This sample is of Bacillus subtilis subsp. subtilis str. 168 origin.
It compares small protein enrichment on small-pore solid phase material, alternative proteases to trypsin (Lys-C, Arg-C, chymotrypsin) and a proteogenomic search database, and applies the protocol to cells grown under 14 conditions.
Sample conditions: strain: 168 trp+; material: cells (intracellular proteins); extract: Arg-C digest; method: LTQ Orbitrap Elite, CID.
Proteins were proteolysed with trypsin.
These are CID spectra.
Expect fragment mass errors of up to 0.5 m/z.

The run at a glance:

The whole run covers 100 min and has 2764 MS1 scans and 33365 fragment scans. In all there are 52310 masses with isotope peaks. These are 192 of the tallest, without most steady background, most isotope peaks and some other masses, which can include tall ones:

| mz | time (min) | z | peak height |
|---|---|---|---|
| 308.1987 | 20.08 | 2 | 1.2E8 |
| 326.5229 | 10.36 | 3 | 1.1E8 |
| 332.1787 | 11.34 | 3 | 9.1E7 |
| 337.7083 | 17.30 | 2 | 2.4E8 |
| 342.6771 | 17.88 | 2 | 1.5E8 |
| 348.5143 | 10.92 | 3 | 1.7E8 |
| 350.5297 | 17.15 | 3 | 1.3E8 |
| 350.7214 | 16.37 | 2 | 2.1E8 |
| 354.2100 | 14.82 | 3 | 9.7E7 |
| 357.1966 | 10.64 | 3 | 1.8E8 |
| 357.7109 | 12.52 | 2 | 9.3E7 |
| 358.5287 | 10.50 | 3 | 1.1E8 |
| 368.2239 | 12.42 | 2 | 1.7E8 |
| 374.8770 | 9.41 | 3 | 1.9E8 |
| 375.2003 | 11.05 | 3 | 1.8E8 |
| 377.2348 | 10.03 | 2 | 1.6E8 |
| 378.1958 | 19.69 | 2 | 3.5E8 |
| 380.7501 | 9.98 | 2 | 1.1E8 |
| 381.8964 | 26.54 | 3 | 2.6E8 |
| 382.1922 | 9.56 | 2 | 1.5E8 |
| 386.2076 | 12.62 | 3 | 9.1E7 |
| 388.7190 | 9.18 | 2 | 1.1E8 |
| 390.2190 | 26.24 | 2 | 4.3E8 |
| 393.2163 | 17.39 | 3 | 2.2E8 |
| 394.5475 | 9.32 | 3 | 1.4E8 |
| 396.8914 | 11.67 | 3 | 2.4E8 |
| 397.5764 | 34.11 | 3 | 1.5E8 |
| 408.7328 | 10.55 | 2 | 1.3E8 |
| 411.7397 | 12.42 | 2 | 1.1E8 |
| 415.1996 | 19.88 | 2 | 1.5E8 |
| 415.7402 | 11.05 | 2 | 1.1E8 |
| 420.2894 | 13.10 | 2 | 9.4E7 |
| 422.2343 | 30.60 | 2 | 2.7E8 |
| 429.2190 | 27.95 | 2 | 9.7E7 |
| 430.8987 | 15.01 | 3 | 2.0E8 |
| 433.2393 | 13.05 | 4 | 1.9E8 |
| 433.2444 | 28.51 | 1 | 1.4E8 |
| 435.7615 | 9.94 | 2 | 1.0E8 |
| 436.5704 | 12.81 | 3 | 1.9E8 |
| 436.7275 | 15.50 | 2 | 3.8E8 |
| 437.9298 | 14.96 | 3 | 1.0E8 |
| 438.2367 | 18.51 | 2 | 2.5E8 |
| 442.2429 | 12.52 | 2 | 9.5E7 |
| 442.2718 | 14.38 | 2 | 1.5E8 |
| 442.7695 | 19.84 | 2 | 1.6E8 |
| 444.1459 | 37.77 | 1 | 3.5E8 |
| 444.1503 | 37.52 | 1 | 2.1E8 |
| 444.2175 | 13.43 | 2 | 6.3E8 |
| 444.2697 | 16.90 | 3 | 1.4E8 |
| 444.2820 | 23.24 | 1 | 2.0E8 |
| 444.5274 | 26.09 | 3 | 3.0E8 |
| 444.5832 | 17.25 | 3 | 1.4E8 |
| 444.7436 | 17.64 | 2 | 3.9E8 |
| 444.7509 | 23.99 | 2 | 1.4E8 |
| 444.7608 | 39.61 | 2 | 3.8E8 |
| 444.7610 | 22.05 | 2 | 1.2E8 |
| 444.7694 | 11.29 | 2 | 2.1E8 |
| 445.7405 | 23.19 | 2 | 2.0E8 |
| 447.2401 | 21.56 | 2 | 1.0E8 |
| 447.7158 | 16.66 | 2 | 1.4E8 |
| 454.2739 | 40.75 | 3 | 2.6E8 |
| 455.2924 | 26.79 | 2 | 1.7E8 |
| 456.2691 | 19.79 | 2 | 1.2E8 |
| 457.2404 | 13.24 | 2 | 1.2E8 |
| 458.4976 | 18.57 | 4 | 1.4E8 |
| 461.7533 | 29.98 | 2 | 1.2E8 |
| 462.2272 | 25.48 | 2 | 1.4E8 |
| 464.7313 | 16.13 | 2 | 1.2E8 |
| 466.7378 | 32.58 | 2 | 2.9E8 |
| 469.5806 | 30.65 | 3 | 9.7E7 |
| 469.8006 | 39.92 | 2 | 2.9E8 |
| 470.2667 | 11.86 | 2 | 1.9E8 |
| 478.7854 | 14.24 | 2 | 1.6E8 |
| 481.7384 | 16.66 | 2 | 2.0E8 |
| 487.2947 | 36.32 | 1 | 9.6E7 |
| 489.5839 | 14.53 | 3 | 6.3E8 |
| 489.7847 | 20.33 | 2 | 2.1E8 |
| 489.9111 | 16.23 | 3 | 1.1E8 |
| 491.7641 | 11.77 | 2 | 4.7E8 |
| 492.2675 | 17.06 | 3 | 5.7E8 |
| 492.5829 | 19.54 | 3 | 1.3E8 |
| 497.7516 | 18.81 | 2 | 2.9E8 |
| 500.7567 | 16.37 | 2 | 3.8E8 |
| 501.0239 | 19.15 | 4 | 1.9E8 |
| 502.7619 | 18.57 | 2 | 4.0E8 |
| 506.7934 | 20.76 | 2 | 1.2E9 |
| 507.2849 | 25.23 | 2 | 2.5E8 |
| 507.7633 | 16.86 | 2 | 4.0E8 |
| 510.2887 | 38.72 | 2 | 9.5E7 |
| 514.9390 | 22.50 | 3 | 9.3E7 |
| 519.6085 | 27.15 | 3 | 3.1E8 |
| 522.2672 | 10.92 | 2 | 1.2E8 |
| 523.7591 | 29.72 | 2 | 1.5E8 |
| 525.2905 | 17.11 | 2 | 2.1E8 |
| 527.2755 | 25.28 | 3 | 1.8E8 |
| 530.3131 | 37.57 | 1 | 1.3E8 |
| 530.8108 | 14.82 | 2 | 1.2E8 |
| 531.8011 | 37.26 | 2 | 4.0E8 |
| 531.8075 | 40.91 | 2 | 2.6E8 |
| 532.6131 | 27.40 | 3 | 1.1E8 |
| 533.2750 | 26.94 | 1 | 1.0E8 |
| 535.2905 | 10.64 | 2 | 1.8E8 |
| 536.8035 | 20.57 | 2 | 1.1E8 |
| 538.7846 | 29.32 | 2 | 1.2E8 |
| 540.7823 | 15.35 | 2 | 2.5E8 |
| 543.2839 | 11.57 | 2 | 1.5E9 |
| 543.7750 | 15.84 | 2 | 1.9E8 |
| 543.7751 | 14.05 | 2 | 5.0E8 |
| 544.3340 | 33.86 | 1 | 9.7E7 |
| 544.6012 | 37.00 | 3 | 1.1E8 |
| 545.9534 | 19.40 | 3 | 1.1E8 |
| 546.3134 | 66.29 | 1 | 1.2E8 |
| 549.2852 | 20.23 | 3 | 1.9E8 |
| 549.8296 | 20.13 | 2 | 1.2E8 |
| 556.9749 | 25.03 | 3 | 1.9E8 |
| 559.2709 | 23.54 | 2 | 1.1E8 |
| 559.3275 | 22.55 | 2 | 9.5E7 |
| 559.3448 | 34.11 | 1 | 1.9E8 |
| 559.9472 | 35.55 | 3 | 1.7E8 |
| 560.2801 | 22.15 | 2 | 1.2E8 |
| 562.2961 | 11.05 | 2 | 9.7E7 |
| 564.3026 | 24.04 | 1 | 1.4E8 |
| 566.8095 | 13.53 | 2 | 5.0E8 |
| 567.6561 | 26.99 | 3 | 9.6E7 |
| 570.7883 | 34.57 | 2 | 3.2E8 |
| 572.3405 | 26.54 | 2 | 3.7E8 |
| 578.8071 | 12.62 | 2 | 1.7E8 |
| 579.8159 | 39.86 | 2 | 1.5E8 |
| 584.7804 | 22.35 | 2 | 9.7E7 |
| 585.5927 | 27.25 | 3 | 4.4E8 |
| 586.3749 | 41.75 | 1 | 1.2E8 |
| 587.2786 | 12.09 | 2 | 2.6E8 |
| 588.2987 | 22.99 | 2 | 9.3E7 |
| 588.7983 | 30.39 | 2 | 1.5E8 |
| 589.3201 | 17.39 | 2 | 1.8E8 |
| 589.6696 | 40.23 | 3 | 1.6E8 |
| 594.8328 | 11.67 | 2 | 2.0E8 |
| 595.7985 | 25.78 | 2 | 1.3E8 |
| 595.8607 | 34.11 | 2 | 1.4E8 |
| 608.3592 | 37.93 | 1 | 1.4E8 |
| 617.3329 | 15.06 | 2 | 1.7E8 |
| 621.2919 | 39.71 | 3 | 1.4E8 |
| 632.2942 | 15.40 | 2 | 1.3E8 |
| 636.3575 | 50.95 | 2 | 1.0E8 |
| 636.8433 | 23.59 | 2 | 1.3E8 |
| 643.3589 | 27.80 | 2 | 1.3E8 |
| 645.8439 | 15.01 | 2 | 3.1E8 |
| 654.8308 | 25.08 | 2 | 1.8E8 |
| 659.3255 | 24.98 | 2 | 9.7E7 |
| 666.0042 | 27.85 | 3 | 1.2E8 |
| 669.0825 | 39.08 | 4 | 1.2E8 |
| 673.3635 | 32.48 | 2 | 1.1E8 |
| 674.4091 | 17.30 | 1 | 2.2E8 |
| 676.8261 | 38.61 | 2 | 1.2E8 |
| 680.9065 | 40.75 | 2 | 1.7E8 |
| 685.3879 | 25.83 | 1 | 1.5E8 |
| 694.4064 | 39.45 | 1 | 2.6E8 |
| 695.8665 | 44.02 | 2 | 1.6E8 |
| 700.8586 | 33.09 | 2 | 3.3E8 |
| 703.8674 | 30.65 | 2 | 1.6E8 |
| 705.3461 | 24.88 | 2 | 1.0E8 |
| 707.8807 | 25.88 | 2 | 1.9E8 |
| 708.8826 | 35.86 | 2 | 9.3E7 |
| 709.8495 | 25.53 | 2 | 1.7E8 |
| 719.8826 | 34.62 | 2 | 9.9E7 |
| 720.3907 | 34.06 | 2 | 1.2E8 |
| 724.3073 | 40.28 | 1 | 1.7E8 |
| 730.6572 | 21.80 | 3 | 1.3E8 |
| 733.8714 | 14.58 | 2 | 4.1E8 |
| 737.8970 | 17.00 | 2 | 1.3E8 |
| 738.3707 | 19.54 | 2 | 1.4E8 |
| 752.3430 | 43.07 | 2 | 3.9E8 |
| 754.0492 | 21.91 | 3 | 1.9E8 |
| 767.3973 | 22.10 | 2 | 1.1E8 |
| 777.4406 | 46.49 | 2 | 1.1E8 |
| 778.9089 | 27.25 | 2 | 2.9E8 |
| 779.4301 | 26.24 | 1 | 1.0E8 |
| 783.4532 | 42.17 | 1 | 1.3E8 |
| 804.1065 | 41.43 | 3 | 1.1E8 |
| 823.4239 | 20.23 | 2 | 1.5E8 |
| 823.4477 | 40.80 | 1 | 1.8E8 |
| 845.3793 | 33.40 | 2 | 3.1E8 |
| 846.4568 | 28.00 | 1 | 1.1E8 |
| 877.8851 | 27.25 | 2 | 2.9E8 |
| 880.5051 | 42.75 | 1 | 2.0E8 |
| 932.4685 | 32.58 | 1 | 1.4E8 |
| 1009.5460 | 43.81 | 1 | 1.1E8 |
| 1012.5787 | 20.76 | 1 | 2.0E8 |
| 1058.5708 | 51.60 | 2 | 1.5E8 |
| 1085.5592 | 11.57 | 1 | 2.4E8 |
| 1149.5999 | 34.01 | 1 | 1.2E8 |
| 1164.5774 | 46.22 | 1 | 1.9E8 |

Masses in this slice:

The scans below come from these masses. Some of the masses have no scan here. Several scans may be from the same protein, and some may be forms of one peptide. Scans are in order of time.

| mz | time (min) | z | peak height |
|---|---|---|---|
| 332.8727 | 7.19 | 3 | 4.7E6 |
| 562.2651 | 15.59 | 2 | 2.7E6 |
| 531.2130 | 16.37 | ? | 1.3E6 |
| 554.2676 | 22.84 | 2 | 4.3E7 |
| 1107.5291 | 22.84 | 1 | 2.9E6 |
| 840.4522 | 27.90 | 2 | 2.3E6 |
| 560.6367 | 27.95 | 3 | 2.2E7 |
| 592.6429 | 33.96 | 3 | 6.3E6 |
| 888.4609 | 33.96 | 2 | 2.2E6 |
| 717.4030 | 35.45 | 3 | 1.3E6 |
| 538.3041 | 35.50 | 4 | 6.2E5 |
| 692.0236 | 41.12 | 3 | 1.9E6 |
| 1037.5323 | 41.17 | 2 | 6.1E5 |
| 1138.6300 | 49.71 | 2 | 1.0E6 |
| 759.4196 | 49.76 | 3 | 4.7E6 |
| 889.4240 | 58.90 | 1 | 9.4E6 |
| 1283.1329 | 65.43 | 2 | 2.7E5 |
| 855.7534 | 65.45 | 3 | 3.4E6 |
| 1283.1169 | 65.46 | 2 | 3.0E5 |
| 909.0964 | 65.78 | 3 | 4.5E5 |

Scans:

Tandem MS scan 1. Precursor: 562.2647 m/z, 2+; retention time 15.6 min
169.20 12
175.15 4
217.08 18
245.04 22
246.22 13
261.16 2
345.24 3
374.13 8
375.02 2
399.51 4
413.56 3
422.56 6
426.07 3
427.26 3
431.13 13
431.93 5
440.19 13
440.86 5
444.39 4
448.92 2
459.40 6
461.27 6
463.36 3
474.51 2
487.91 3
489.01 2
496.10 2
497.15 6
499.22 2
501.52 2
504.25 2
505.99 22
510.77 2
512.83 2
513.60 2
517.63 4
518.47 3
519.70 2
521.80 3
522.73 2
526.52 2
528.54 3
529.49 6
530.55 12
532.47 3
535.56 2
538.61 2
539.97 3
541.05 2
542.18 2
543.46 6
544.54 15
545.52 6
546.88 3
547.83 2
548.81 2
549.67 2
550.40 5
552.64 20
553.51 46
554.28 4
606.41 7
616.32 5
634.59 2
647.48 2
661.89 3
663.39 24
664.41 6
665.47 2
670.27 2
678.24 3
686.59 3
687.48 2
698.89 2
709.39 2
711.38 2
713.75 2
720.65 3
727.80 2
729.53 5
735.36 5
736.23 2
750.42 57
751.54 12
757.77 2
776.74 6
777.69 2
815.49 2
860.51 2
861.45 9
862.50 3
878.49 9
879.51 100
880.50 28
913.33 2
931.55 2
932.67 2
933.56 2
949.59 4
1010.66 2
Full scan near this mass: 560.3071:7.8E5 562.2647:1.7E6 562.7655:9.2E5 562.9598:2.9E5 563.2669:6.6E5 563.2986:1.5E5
Peaks accounted for:
  175.15 y1
  345.24 y3
  459.40 y4
  606.41 y5
  663.39 y6
  750.42 y7
  879.51 y8
  440.19 y8^2+
  505.99 y9^2+
  245.04 b2
  374.13 b3
  461.27 b4
  878.49 b8
  949.59 b9
  860.51 b8-H2O
  931.55 b9-H2O
  217.08 a2
  861.45 b8-NH3 or y8-H2O
  553.51 p-H2O^2+
  375.02 b3 isotope
  664.41 y6 isotope
  751.54 y7 isotope
  880.50 y8 isotope
Assignment: LMESGM[+15.9949]NVAR
Probability: 99%
Source protein: Pyruvate kinase (pyk, P80885)

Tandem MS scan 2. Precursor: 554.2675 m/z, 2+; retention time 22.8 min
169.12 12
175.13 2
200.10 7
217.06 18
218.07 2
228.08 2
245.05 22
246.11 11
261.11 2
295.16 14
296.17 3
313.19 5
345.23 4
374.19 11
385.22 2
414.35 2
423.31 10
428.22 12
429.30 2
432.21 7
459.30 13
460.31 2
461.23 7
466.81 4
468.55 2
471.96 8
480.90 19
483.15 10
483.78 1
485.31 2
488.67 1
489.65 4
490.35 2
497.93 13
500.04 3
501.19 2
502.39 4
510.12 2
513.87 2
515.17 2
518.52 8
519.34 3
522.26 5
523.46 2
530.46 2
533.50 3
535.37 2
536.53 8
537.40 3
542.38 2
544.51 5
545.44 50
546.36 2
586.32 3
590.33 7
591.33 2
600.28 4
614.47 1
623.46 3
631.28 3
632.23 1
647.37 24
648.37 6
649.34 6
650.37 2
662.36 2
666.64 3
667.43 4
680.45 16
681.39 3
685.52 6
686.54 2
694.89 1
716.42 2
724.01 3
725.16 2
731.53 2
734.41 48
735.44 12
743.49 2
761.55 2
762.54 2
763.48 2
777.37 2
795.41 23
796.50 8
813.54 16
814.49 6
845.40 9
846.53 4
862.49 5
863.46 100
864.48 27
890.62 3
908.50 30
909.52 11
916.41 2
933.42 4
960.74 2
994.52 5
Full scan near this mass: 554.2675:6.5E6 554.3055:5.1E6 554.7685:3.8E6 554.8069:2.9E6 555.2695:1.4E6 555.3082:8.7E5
Relative to scan 1, the neutral mass is about 15.99 Da lighter. Recurring here: that scan's b2, b3, b4, y3 and y4. Shifted by that mass: that scan's b8 to 862.49, b9 to 933.42, y5 to 590.33, y6 to 647.37, y7 to 734.41.
Peaks accounted for:
  345.23 y3
  459.30 y4
  590.33 y5
  647.37 y6
  734.41 y7
  863.46 y8
  994.52 y9
  497.93 y9^2+
  245.05 b2
  374.19 b3
  461.23 b4
  649.34 b6
  862.49 b8
  933.42 b9
  716.42 y7-H2O
  423.31 y8-H2O^2+
  631.28 b6-H2O
  916.41 b9-NH3
  217.06 a2
  845.40 b8-NH3 or y8-H2O
  545.44 p-H2O^2+
  460.31 y4 isotope
  591.33 y5 isotope
  632.23 b6-H2O isotope
  648.37 y6 isotope
  650.37 b6 isotope
  735.44 y7 isotope
  864.48 y8 isotope
Assignment: LMESGMNVAR
Probability: 99%
Source protein: Pyruvate kinase (pyk, P80885)

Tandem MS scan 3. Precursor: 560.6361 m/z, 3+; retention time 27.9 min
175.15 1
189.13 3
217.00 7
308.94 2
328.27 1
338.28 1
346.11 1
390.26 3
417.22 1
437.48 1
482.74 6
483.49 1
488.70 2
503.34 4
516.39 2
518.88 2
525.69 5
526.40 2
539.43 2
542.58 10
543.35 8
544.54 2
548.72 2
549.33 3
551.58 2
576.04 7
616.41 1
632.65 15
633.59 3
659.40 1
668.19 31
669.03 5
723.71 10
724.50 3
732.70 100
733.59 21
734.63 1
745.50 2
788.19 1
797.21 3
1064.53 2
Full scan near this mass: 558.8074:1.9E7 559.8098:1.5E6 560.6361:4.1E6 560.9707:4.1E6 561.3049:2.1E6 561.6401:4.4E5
Peaks accounted for:
  390.26 y3
  503.34 y4
  518.88 y8^2+
  576.04 y9^2+
  632.65 y10^2+
  668.19 y11^2+
  732.70 y12^2+
  797.21 y13^2+
  217.00 b2
  1064.53 b9
  723.71 y12-H2O^2+
  189.13 a2
Assignment: SEEALNYKEILSKR
Probability: 99%
Source protein: Pyruvate kinase (pyk, P80885)

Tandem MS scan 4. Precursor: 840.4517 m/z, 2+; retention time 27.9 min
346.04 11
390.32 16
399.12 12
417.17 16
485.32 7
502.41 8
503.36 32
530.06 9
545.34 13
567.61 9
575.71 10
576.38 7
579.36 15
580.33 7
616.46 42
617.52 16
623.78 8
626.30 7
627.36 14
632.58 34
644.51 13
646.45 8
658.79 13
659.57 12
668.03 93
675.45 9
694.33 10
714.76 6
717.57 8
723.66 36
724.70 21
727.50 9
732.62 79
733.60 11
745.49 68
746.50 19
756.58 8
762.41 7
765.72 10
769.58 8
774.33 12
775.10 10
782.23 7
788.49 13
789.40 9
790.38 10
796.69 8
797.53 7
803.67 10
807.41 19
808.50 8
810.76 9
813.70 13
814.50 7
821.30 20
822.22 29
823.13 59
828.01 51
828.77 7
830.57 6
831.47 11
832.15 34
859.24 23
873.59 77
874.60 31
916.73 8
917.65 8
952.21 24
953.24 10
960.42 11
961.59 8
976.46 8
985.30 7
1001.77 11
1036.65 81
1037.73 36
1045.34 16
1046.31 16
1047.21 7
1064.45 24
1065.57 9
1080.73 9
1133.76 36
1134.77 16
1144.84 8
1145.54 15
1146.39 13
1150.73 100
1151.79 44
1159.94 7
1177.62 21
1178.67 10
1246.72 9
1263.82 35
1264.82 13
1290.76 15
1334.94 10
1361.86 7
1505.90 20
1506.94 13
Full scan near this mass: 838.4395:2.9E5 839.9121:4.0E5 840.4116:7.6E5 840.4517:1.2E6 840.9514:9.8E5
Same neutral mass as scan 3, in a different charge state and at about the same time. Recurring here: scan 3's b9, y3, y4, y10^2+, y11^2+ and y12^2+.
Peaks accounted for:
  390.32 y3
  503.36 y4
  616.46 y5
  745.49 y6
  873.59 y7
  1036.65 y8
  1150.73 y9
  1263.82 y10
  632.58 y10^2+
  1334.94 y11
  668.03 y11^2+
  732.62 y12^2+
  346.04 b3
  417.17 b4
  807.41 b7
  1064.45 b9
  1177.62 b10
  1290.76 b11
  1505.90 b13
  485.32 y4-H2O
  727.50 y6-H2O
  1246.72 y10-NH3
  399.12 b4-H2O
  626.30 b6-H2O
  627.36 b6-NH3
  790.38 b7-NH3
  831.47 p-H2O^2+
  617.52 y5 isotope
  746.50 y6 isotope
  808.50 b7 isotope
  874.60 y7 isotope
  1037.73 y8 isotope
  1065.57 b9 isotope
  1151.79 y9 isotope
  1178.67 b10 isotope
  1264.82 y10 isotope
  1506.94 b13 isotope
Assignment: SEEALNYKEILSKR
Probability: 99%
Source protein: Pyruvate kinase (pyk, P80885)

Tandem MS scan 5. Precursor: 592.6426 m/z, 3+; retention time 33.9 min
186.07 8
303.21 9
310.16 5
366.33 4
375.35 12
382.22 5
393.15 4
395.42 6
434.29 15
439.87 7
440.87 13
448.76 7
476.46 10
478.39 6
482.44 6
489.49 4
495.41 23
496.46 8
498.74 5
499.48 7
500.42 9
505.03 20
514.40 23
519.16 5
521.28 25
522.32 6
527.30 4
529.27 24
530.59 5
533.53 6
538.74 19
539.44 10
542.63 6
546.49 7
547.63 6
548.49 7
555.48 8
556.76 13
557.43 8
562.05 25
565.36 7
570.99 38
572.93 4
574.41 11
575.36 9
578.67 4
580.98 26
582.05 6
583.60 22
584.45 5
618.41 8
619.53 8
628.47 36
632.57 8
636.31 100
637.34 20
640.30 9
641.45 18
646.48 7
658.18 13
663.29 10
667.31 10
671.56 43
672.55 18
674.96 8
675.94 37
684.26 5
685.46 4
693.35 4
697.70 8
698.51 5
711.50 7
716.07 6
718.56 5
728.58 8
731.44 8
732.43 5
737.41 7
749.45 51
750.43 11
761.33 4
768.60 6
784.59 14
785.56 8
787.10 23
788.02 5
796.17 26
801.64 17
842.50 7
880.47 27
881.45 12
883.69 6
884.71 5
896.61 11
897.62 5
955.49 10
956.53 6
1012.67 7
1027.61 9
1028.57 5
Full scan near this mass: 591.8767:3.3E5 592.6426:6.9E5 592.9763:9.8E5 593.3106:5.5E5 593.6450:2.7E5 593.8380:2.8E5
Peaks accounted for:
  303.21 y2
  434.29 y3
  521.28 y4
  636.31 y5
  749.45 y6
  375.35 y6^2+
  880.47 y7
  505.03 y8^2+
  555.48 y9^2+
  641.45 y11^2+
  796.17 y14^2+
  186.07 b2
  382.22 b4
  495.41 b5
  768.60 b8
  896.61 b9
  1027.61 b10
  514.40 b10^2+
  570.99 b11^2+
  628.47 b12^2+
  737.41 b14^2+
  801.64 b15^2+
  731.44 y6-H2O
  787.10 y14-H2O^2+
  478.39 b5-NH3
  562.05 b11-H2O^2+
  619.53 b12-H2O^2+
  496.46 b5 isotope
  522.32 y4 isotope
  637.34 y5 isotope
  750.43 y6 isotope
  881.45 y7 isotope
  897.62 b9 isotope
  1028.57 b10 isotope
Assignment: GKPVITATQMLDSMQR
Probability: 99%
Source protein: Pyruvate kinase (pyk, P80885)

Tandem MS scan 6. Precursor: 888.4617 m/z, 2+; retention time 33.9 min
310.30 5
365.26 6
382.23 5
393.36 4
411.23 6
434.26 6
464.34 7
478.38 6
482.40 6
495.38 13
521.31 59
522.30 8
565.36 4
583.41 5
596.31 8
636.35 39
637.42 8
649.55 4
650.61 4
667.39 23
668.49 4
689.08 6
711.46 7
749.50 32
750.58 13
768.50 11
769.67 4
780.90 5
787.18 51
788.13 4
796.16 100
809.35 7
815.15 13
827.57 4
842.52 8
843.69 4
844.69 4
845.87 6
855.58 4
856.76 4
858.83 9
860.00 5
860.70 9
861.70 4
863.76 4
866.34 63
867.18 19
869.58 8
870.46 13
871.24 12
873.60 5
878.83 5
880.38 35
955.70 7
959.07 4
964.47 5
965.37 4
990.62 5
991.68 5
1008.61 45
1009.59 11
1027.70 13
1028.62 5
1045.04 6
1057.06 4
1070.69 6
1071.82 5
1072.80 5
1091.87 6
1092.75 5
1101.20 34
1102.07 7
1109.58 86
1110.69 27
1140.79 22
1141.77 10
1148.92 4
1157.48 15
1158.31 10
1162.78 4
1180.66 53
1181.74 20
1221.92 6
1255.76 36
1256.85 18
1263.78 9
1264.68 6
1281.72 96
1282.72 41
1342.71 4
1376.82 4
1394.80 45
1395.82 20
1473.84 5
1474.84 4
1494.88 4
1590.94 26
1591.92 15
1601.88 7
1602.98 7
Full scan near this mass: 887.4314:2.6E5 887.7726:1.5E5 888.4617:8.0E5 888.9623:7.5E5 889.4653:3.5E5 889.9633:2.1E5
The same neutral mass as scan 5, at another charge and at about the same time. The peaks in common include that scan's b5, b8, b10, y3, y4, y5, y6 and y14^2+.
Peaks accounted for:
  434.26 y3
  521.31 y4
  636.35 y5
  749.50 y6
  1008.61 y8
  1109.58 y9
  1180.66 y10
  1281.72 y11
  1394.80 y12
  1590.94 y14
  796.16 y14^2+
  382.23 b4
  495.38 b5
  667.39 b7
  768.50 b8
  1027.70 b10
  1140.79 b11
  1255.76 b12
  1342.71 b13
  1473.84 b14
  1601.88 b15
  990.62 y8-H2O
  1263.78 y11-H2O
  1376.82 y12-H2O
  787.18 y14-H2O^2+
  365.26 b4-NH3
  478.38 b5-NH3
  649.55 b7-H2O
  650.61 b7-NH3
  522.30 y4 isotope
  637.42 y5 isotope
  668.49 b7 isotope
  769.67 b8 isotope
  1009.59 y8 isotope
  1028.62 b10 isotope
  1110.69 y9 isotope
  1141.77 b11 isotope
  1181.74 y10 isotope
  1256.85 b12 isotope
  1282.72 y11 isotope
  1395.82 y12 isotope
  1474.84 b14 isotope
  1591.92 y14 isotope
  1602.98 b15 isotope
Assignment: GKPVITATQMLDSMQR
Probability: 99%
Source protein: Pyruvate kinase (pyk, P80885)

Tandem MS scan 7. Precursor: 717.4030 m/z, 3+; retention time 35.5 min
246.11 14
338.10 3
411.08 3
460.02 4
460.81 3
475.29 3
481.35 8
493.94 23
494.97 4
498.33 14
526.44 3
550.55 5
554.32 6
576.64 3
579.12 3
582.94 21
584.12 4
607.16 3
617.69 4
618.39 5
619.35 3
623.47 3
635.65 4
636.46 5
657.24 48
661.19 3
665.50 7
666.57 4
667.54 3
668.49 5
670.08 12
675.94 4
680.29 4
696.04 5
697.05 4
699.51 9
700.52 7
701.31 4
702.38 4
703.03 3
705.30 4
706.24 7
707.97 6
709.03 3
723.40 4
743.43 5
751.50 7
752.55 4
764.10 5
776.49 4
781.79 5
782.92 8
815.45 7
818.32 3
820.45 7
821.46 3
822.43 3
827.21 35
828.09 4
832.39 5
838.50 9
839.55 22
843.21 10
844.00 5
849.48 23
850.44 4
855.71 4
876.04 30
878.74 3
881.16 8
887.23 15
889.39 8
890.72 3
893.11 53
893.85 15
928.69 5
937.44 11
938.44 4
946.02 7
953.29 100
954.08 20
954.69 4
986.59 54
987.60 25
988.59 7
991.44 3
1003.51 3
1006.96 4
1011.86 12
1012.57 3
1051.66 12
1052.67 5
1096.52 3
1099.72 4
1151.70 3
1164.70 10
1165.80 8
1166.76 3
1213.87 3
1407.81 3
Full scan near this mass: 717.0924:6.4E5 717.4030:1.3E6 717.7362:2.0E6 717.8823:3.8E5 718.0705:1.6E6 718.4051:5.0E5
Peaks accounted for:
  246.11 y2
  618.39 y5
  832.39 y7
  889.39 y8
  986.59 y9
  493.94 y9^2+
  1099.72 y10
  657.24 y12^2+
  827.21 y16^2+
  1011.86 y20^2+
  498.33 b5
  751.50 b8
  838.50 b9
  937.44 b10
  1051.66 b11
  526.44 b11^2+
  1164.70 b12
  582.94 b12^2+
  953.29 b19^2+
  815.45 y7-NH3
  481.35 b5-NH3
  820.45 b9-H2O
  752.55 b8 isotope
  938.44 b10 isotope
  987.60 y9 isotope
  1052.67 b11 isotope
  1165.80 b12 isotope
Assignment: KGVNVPGVSVNLPGITEKDAR
Probability: 99%
Source protein: Pyruvate kinase (pyk, P80885)

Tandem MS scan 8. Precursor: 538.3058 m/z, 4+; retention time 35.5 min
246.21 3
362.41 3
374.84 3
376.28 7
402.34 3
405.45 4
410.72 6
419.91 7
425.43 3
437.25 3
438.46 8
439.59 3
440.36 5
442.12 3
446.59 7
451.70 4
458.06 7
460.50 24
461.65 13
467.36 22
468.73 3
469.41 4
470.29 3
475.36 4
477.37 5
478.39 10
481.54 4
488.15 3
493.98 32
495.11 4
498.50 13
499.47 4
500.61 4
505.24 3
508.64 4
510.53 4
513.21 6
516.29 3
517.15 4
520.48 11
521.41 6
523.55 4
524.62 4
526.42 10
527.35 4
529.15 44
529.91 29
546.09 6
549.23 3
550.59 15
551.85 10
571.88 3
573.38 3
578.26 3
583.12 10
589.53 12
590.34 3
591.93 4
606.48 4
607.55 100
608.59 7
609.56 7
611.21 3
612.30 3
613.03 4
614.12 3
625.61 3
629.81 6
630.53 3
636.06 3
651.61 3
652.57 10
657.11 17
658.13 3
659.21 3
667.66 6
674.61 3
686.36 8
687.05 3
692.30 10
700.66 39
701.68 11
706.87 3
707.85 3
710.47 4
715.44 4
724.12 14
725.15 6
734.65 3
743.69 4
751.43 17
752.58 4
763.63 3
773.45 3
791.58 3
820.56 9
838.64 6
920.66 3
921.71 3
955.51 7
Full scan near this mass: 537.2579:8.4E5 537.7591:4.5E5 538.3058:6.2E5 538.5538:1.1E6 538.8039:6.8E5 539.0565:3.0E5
Same neutral mass as scan 7, at another charge and at about the same time. The peaks in common include scan 7's b5, b8, b9, b11^2+, b12^2+, y2, y9^2+ and y12^2+.
Peaks accounted for:
  246.21 y2
  493.98 y9^2+
  550.59 y10^2+
  607.55 y11^2+
  657.11 y12^2+
  700.66 y13^2+
  551.85 y16^3+
  498.50 b5
  652.57 b7
  751.43 b8
  838.64 b9
  526.42 b11^2+
  583.12 b12^2+
  820.56 b9-H2O
  460.50 b10-H2O^2+
  499.47 b5 isotope
  752.58 b8 isotope
Assignment: KGVNVPGVSVNLPGITEKDAR
Probability: 98%
Source protein: Pyruvate kinase (pyk, P80885)

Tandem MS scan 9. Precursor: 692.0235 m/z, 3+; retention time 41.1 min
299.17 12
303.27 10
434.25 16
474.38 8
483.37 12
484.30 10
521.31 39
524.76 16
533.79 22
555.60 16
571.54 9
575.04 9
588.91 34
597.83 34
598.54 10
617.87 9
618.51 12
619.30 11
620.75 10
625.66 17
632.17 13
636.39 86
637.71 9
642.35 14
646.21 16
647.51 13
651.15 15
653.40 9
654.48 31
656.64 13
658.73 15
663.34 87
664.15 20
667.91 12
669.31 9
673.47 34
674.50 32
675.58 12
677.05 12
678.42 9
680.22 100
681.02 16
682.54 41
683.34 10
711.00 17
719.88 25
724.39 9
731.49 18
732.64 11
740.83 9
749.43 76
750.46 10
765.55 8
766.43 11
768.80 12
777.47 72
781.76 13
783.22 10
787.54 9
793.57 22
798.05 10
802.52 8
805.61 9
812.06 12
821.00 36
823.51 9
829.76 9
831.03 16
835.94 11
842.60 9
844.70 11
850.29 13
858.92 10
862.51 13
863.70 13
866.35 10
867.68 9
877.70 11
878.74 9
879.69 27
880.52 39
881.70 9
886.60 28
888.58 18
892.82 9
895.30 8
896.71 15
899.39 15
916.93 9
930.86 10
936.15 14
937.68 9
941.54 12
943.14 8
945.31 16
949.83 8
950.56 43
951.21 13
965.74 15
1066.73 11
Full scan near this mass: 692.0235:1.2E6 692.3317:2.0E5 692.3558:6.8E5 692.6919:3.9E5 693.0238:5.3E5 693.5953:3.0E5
Relative to scan 6, this peptide measures about 298.14 Da heavier. Shared peaks include that scan's y3, y4, y5 and y6. Moved by the same mass, divided by the ion's charge: scan 6's b5 to 793.57 (b8 here), b8 to 1066.73 (b11 here), y14^2+ to 945.31 (y17^2+ here).
Peaks accounted for:
  303.27 y2
  434.25 y3
  521.31 y4
  636.39 y5
  749.43 y6
  880.52 y7
  555.60 y9^2+
  888.58 y16^2+
  945.31 y17^2+
  299.17 b3
  793.57 b8
  483.37 b10^2+
  1066.73 b11
  597.83 b12^2+
  663.34 b13^2+
  777.47 b15^2+
  821.00 b16^2+
  886.60 b17^2+
  950.56 b18^2+
  588.91 b12-H2O^2+
  654.48 b13-H2O^2+ or y18^3+
  750.46 y6 isotope
  881.70 y7 isotope
Assignment: NALGKPVITATQMLDSMQR
Probability: 99%
Source protein: Pyruvate kinase (pyk, P80885)

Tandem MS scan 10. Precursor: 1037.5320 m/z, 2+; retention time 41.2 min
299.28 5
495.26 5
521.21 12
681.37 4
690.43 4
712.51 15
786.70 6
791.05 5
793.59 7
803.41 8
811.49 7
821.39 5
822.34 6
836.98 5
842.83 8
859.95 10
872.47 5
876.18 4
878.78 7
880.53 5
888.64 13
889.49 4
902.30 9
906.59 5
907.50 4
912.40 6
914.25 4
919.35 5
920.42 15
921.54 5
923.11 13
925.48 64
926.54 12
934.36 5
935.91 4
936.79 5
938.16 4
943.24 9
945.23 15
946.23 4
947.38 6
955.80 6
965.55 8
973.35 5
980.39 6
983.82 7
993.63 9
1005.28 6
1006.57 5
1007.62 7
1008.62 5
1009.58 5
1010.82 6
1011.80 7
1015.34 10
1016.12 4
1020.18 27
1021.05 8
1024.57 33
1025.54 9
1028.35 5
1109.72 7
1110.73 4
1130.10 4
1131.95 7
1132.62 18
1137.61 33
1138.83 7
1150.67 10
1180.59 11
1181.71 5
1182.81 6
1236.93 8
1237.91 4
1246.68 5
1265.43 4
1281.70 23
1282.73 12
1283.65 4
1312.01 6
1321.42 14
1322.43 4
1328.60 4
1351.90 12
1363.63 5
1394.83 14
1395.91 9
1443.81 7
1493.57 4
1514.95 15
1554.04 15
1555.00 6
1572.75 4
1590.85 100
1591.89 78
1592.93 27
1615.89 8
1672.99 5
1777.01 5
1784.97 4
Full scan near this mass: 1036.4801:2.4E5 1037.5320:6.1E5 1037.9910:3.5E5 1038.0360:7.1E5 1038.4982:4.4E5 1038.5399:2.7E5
The same neutral mass as scan 9, at another charge and at about the same time. Shared peaks include that scan's b3, b8, y4, y7, y16^2+ and y17^2+.
Peaks accounted for:
  521.21 y4
  880.53 y7
  1109.72 y9
  1180.59 y10
  1281.70 y11
  1394.83 y12
  1590.85 y14
  859.95 y15^2+
  888.64 y16^2+
  945.23 y17^2+
  299.28 b3
  793.59 b8
  965.55 b10
  1554.04 b15
  1110.73 y9 isotope
  1181.71 y10 isotope
  1282.73 y11 isotope
  1395.91 y12 isotope
  1555.00 b15 isotope
  1591.89 y14 isotope
Assignment: NALGKPVITATQMLDSMQR
Probability: 99%
Source protein: Pyruvate kinase (pyk, P80885)

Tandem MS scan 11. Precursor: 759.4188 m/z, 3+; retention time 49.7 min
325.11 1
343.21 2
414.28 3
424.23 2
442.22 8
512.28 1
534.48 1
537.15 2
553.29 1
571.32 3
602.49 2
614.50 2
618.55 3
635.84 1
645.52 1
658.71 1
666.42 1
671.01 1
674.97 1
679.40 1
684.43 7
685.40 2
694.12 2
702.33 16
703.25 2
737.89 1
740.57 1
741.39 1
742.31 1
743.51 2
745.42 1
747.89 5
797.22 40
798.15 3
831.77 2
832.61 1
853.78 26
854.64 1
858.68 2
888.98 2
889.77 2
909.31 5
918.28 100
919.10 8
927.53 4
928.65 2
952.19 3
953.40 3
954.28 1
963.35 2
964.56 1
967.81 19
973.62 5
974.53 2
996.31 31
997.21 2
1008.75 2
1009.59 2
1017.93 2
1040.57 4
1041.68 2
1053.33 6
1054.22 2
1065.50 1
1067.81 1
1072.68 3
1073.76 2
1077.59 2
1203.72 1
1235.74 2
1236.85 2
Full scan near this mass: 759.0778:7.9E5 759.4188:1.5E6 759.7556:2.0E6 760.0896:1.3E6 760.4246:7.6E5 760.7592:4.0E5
Peaks accounted for:
  797.22 y14^2+
  853.78 y15^2+
  918.28 y16^2+
  967.81 y17^2+
  996.31 y18^2+
  702.33 y19^3+
  343.21 b4
  442.22 b5
  571.32 b6
  684.43 b7
  414.28 a5
  685.40 b7 isotope
Assignment: GDLGVEIPAEEVPLVQKELIK
Probability: 90%
Source protein: Pyruvate kinase (pyk, P80885)

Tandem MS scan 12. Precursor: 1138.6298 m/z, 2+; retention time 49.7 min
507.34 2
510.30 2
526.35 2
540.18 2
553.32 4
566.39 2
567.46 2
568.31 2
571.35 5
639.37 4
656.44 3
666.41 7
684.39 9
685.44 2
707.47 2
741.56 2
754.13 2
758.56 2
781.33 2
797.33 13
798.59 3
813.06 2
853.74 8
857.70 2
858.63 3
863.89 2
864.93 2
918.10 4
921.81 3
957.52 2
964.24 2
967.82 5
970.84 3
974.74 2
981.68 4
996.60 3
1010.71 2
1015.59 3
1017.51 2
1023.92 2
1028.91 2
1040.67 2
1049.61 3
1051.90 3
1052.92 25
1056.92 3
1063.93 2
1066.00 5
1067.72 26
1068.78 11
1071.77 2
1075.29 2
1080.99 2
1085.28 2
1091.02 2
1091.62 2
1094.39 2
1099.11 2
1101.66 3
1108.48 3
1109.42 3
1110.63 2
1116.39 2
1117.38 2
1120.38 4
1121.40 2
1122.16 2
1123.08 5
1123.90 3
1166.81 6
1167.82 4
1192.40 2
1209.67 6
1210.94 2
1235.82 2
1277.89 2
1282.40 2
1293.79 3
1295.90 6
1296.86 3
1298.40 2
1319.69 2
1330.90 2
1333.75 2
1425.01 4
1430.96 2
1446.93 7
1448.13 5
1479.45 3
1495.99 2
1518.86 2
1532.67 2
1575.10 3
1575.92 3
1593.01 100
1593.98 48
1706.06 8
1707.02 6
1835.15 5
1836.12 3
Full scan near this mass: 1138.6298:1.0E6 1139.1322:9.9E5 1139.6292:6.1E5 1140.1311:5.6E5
The same neutral mass as scan 11, in a different charge state and at about the same time. Shared peaks include that scan's b6, b7, y14^2+ and y16^2+.
Peaks accounted for:
  758.56 y6
  857.70 y7
  970.84 y8
  1067.72 y9
  1166.81 y10
  1295.90 y11
  1425.01 y12
  1495.99 y13
  1593.01 y14
  797.33 y14^2+
  1706.06 y15
  1835.15 y16
  918.10 y16^2+
  1052.92 y19^2+
  571.35 b6
  684.39 b7
  981.68 b10
  1209.67 b12
  1518.86 b15
  741.56 y6-NH3
  1277.89 y11-H2O
  1575.92 y14-NH3
  553.32 b6-H2O
  666.41 b7-H2O
  656.44 a7
  685.44 b7 isotope
  1068.78 y9 isotope
  1167.82 y10 isotope
  1296.86 y11 isotope
  1593.98 y14 isotope
  1707.02 y15 isotope
  1836.12 y16 isotope
Assignment: GDLGVEIPAEEVPLVQKELIK
Probability: 99%
Source protein: Pyruvate kinase (pyk, P80885)

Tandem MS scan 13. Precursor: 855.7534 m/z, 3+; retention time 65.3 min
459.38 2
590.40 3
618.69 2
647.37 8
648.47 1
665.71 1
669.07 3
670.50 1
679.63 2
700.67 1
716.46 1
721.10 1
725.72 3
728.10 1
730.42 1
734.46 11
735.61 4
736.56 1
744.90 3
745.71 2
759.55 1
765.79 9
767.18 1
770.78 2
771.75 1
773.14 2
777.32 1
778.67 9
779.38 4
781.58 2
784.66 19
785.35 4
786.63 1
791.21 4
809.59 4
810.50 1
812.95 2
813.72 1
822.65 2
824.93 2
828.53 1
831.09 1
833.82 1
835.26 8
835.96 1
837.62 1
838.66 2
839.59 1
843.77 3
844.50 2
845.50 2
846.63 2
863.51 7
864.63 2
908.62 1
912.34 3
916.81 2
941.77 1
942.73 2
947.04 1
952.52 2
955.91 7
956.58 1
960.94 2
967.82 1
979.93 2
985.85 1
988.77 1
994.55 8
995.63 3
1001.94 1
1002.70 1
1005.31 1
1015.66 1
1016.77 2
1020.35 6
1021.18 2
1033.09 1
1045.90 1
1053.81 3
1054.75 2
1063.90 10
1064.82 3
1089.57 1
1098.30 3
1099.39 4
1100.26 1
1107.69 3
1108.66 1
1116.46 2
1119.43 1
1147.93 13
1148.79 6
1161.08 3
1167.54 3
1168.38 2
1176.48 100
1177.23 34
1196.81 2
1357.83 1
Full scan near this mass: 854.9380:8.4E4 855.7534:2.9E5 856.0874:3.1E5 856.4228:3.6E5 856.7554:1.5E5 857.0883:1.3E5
Against scan 2, the neutral mass is about 1457.72 Da heavier. The peaks in common include that scan's y5, y6, y7, y8 and y9.
Peaks accounted for:
  590.40 y5
  647.37 y6
  734.46 y7
  863.51 y8
  994.55 y9
  1107.69 y10
  669.07 y12^2+
  725.72 y13^2+
  791.21 y14^2+
  912.34 y16^2+
  955.91 y17^2+
  1020.35 y18^2+
  1063.90 y19^2+
  1099.39 y20^2+
  1147.93 y21^2+
  765.79 y21^3+
  1176.48 y22^2+
  784.66 y22^3+
  648.47 y6 isotope
  735.61 y7 isotope
  864.63 y8 isotope
  995.63 y9 isotope
  1108.66 y10 isotope
Assignment: TIGPASESIEMLTKLMESGMNVAR
Probability: 99%
Source protein: Pyruvate kinase (pyk, P80885)

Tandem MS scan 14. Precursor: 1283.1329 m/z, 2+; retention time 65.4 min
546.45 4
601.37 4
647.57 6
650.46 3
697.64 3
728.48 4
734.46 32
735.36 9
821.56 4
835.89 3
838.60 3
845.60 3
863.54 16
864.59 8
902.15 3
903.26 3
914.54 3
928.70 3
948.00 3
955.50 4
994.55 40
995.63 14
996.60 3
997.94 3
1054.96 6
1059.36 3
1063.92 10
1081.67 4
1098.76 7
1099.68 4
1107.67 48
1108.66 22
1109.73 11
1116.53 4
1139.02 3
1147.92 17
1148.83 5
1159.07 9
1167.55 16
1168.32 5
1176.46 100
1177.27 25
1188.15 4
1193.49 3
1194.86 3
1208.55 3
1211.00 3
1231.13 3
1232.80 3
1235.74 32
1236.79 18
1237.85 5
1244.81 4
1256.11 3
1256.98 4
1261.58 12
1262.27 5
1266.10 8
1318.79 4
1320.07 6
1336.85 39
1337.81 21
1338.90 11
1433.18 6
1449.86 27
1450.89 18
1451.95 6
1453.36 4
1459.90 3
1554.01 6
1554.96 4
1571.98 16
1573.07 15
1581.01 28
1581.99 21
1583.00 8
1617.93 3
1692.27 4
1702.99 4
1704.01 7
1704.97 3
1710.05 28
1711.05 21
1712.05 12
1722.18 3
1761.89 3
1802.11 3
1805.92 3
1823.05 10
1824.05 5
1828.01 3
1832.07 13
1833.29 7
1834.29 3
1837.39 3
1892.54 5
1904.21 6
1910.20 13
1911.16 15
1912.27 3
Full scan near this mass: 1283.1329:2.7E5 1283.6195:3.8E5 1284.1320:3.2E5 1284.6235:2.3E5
The same neutral mass as scan 13, at another charge and at about the same time. The peaks in common include scan 13's y6, y7, y8, y9, y10, y19^2+, y21^2+ and y22^2+.
Peaks accounted for:
  647.57 y6
  734.46 y7
  863.54 y8
  994.55 y9
  1107.67 y10
  1235.74 y11
  1336.85 y12
  1449.86 y13
  1581.01 y14
  1710.05 y15
  1823.05 y16
  1910.20 y17
  1063.92 y19^2+
  1147.92 y21^2+
  1176.46 y22^2+
  1232.80 y23^2+
  1116.53 b11
  1571.98 b15
  1702.99 b16
  1832.07 b17
  845.60 y8-H2O
  1318.79 y12-H2O
  838.60 b9-H2O
  1098.76 b11-H2O
  1554.01 b15-H2O
  735.36 y7 isotope
  864.59 y8 isotope
  995.63 y9 isotope
  1099.68 b11-H2O isotope
  1108.66 y10 isotope
  1236.79 y11 isotope
  1337.81 y12 isotope
  1450.89 y13 isotope
  1573.07 b15 isotope
  1581.99 y14 isotope
  1711.05 y15 isotope
  1824.05 y16 isotope
  1911.16 y17 isotope
Assignment: TIGPASESIEMLTKLMESGMNVAR
Probability: 99%
Source protein: Pyruvate kinase (pyk, P80885)

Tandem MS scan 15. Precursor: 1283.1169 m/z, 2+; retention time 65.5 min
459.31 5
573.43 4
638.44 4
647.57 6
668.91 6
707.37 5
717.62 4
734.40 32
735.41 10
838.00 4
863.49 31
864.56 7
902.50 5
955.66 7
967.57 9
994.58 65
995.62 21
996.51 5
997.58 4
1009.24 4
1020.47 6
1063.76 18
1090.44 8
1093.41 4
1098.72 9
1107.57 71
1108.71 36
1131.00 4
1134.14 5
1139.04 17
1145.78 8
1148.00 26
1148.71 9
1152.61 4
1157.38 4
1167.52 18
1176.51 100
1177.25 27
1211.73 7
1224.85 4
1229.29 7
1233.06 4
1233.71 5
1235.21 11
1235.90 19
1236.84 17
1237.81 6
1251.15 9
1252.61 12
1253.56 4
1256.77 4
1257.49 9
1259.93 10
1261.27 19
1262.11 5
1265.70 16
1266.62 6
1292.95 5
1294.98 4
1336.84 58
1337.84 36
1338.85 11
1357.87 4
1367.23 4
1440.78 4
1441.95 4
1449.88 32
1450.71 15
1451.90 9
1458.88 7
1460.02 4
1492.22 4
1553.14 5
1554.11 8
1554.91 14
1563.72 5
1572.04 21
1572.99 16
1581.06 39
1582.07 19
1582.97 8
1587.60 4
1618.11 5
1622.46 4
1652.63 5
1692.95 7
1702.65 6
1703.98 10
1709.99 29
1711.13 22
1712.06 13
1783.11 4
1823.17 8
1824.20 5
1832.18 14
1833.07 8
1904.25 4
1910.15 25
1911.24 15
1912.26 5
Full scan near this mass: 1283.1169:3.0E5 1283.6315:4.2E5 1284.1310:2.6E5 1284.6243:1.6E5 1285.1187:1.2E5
Same neutral mass as scan 13, in a different charge state and at about the same time. Recurring here: scan 13's y7, y8, y9, y10, y17^2+, y19^2+, y21^2+ and y22^2+.
Peaks accounted for:
  459.31 y4
  647.57 y6
  734.40 y7
  863.49 y8
  994.58 y9
  1107.57 y10
  1235.90 y11
  1336.84 y12
  1449.88 y13
  1581.06 y14
  1709.99 y15
  1823.17 y16
  1910.15 y17
  955.66 y17^2+
  1063.76 y19^2+
  1148.00 y21^2+
  1176.51 y22^2+
  1458.88 b14
  1572.04 b15
  1832.18 b17
  573.43 y5-NH3
  1692.95 y15-NH3
  638.44 b7-H2O
  967.57 b10-H2O
  1098.72 b11-H2O
  1211.73 b12-H2O
  1440.78 b14-H2O
  1441.95 b14-NH3
  1554.11 b15-H2O
  1554.91 b15-NH3
  735.41 y7 isotope
  864.56 y8 isotope
  995.62 y9 isotope
  1108.71 y10 isotope
  1236.84 y11 isotope
  1337.84 y12 isotope
  1450.71 y13 isotope
  1460.02 b14 isotope
  1572.99 b15 isotope
  1582.07 y14 isotope
  1711.13 y15 isotope
  1824.20 y16 isotope
  1833.07 b17 isotope
  1911.24 y17 isotope
Assignment: TIGPASESIEMLTKLMESGMNVAR
Probability: 99%
Source protein: Pyruvate kinase (pyk, P80885)

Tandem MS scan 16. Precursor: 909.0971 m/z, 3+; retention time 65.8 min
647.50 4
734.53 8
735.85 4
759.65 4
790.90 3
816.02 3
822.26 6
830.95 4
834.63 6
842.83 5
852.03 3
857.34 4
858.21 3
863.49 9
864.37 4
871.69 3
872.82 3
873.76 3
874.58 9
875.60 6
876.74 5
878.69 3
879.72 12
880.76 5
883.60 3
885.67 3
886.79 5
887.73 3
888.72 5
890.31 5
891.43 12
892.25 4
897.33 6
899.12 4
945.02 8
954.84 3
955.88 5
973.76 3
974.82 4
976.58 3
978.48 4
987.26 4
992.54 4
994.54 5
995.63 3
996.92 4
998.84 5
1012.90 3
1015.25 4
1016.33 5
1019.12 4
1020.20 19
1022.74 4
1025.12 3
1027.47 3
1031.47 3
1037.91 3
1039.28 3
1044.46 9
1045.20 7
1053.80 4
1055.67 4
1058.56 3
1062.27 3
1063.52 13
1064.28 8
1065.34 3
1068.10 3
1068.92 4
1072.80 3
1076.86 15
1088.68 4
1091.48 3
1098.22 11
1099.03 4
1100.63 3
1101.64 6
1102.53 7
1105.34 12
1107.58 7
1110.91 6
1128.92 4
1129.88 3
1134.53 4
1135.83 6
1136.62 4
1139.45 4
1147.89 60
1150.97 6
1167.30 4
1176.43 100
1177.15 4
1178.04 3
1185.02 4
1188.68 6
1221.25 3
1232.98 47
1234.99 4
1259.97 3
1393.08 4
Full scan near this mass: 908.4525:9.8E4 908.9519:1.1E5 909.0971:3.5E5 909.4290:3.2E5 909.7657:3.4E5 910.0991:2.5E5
Relative to scan 14, the neutral mass is about 160.02 Da heavier. The peaks in common include scan 14's y8, y9, y10, y19^2+, y21^2+, y22^2+ and y23^2+.
Peaks accounted for:
  863.49 y8
  994.54 y9
  1107.58 y10
  1020.20 y18^2+
  1063.52 y19^2+
  1147.89 y21^2+
  1176.43 y22^2+
  1232.98 y23^2+
  864.37 y8 isotope
  995.63 y9 isotope
Assignment: C[+57.0215]TIGPASESIEMLTKLMESGMNVAR
Probability: 99%
Source protein: Pyruvate kinase (pyk, P80885)

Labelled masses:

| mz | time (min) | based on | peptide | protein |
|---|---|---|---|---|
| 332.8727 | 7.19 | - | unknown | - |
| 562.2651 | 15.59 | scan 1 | LMESGM[+15.9949]NVAR | pyk |
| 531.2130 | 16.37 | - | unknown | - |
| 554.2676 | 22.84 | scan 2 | LMESGMNVAR | pyk |
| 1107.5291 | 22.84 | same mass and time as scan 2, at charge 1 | LMESGMNVAR | pyk |
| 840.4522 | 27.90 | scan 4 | SEEALNYKEILSKR | pyk |
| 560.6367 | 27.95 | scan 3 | SEEALNYKEILSKR | pyk |
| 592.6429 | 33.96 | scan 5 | GKPVITATQMLDSMQR | pyk |
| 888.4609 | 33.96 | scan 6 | GKPVITATQMLDSMQR | pyk |
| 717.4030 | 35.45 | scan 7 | KGVNVPGVSVNLPGITEKDAR | pyk |
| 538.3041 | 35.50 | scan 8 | KGVNVPGVSVNLPGITEKDAR | pyk |
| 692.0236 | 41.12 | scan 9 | NALGKPVITATQMLDSMQR | pyk |
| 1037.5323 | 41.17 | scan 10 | NALGKPVITATQMLDSMQR | pyk |
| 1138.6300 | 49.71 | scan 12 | GDLGVEIPAEEVPLVQKELIK | pyk |
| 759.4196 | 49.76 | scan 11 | GDLGVEIPAEEVPLVQKELIK | pyk |
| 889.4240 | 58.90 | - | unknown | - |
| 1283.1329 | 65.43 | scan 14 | TIGPASESIEMLTKLMESGMNVAR | pyk |
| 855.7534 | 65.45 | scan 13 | TIGPASESIEMLTKLMESGMNVAR | pyk |
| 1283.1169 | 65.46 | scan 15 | TIGPASESIEMLTKLMESGMNVAR | pyk |
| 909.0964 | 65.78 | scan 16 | C[+57.0215]TIGPASESIEMLTKLMESGMNVAR | pyk |

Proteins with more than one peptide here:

- Scans 1, 2, 3, 4, 5, 6, 7, 8, 9, 10, 11, 12, 13, 14, 15 and 16: 8 peptides of Pyruvate kinase (pyk, P80885). These scans cover residues 8-32, 156-176, 245-265, 268-286 and 335-348 of its 585 residues.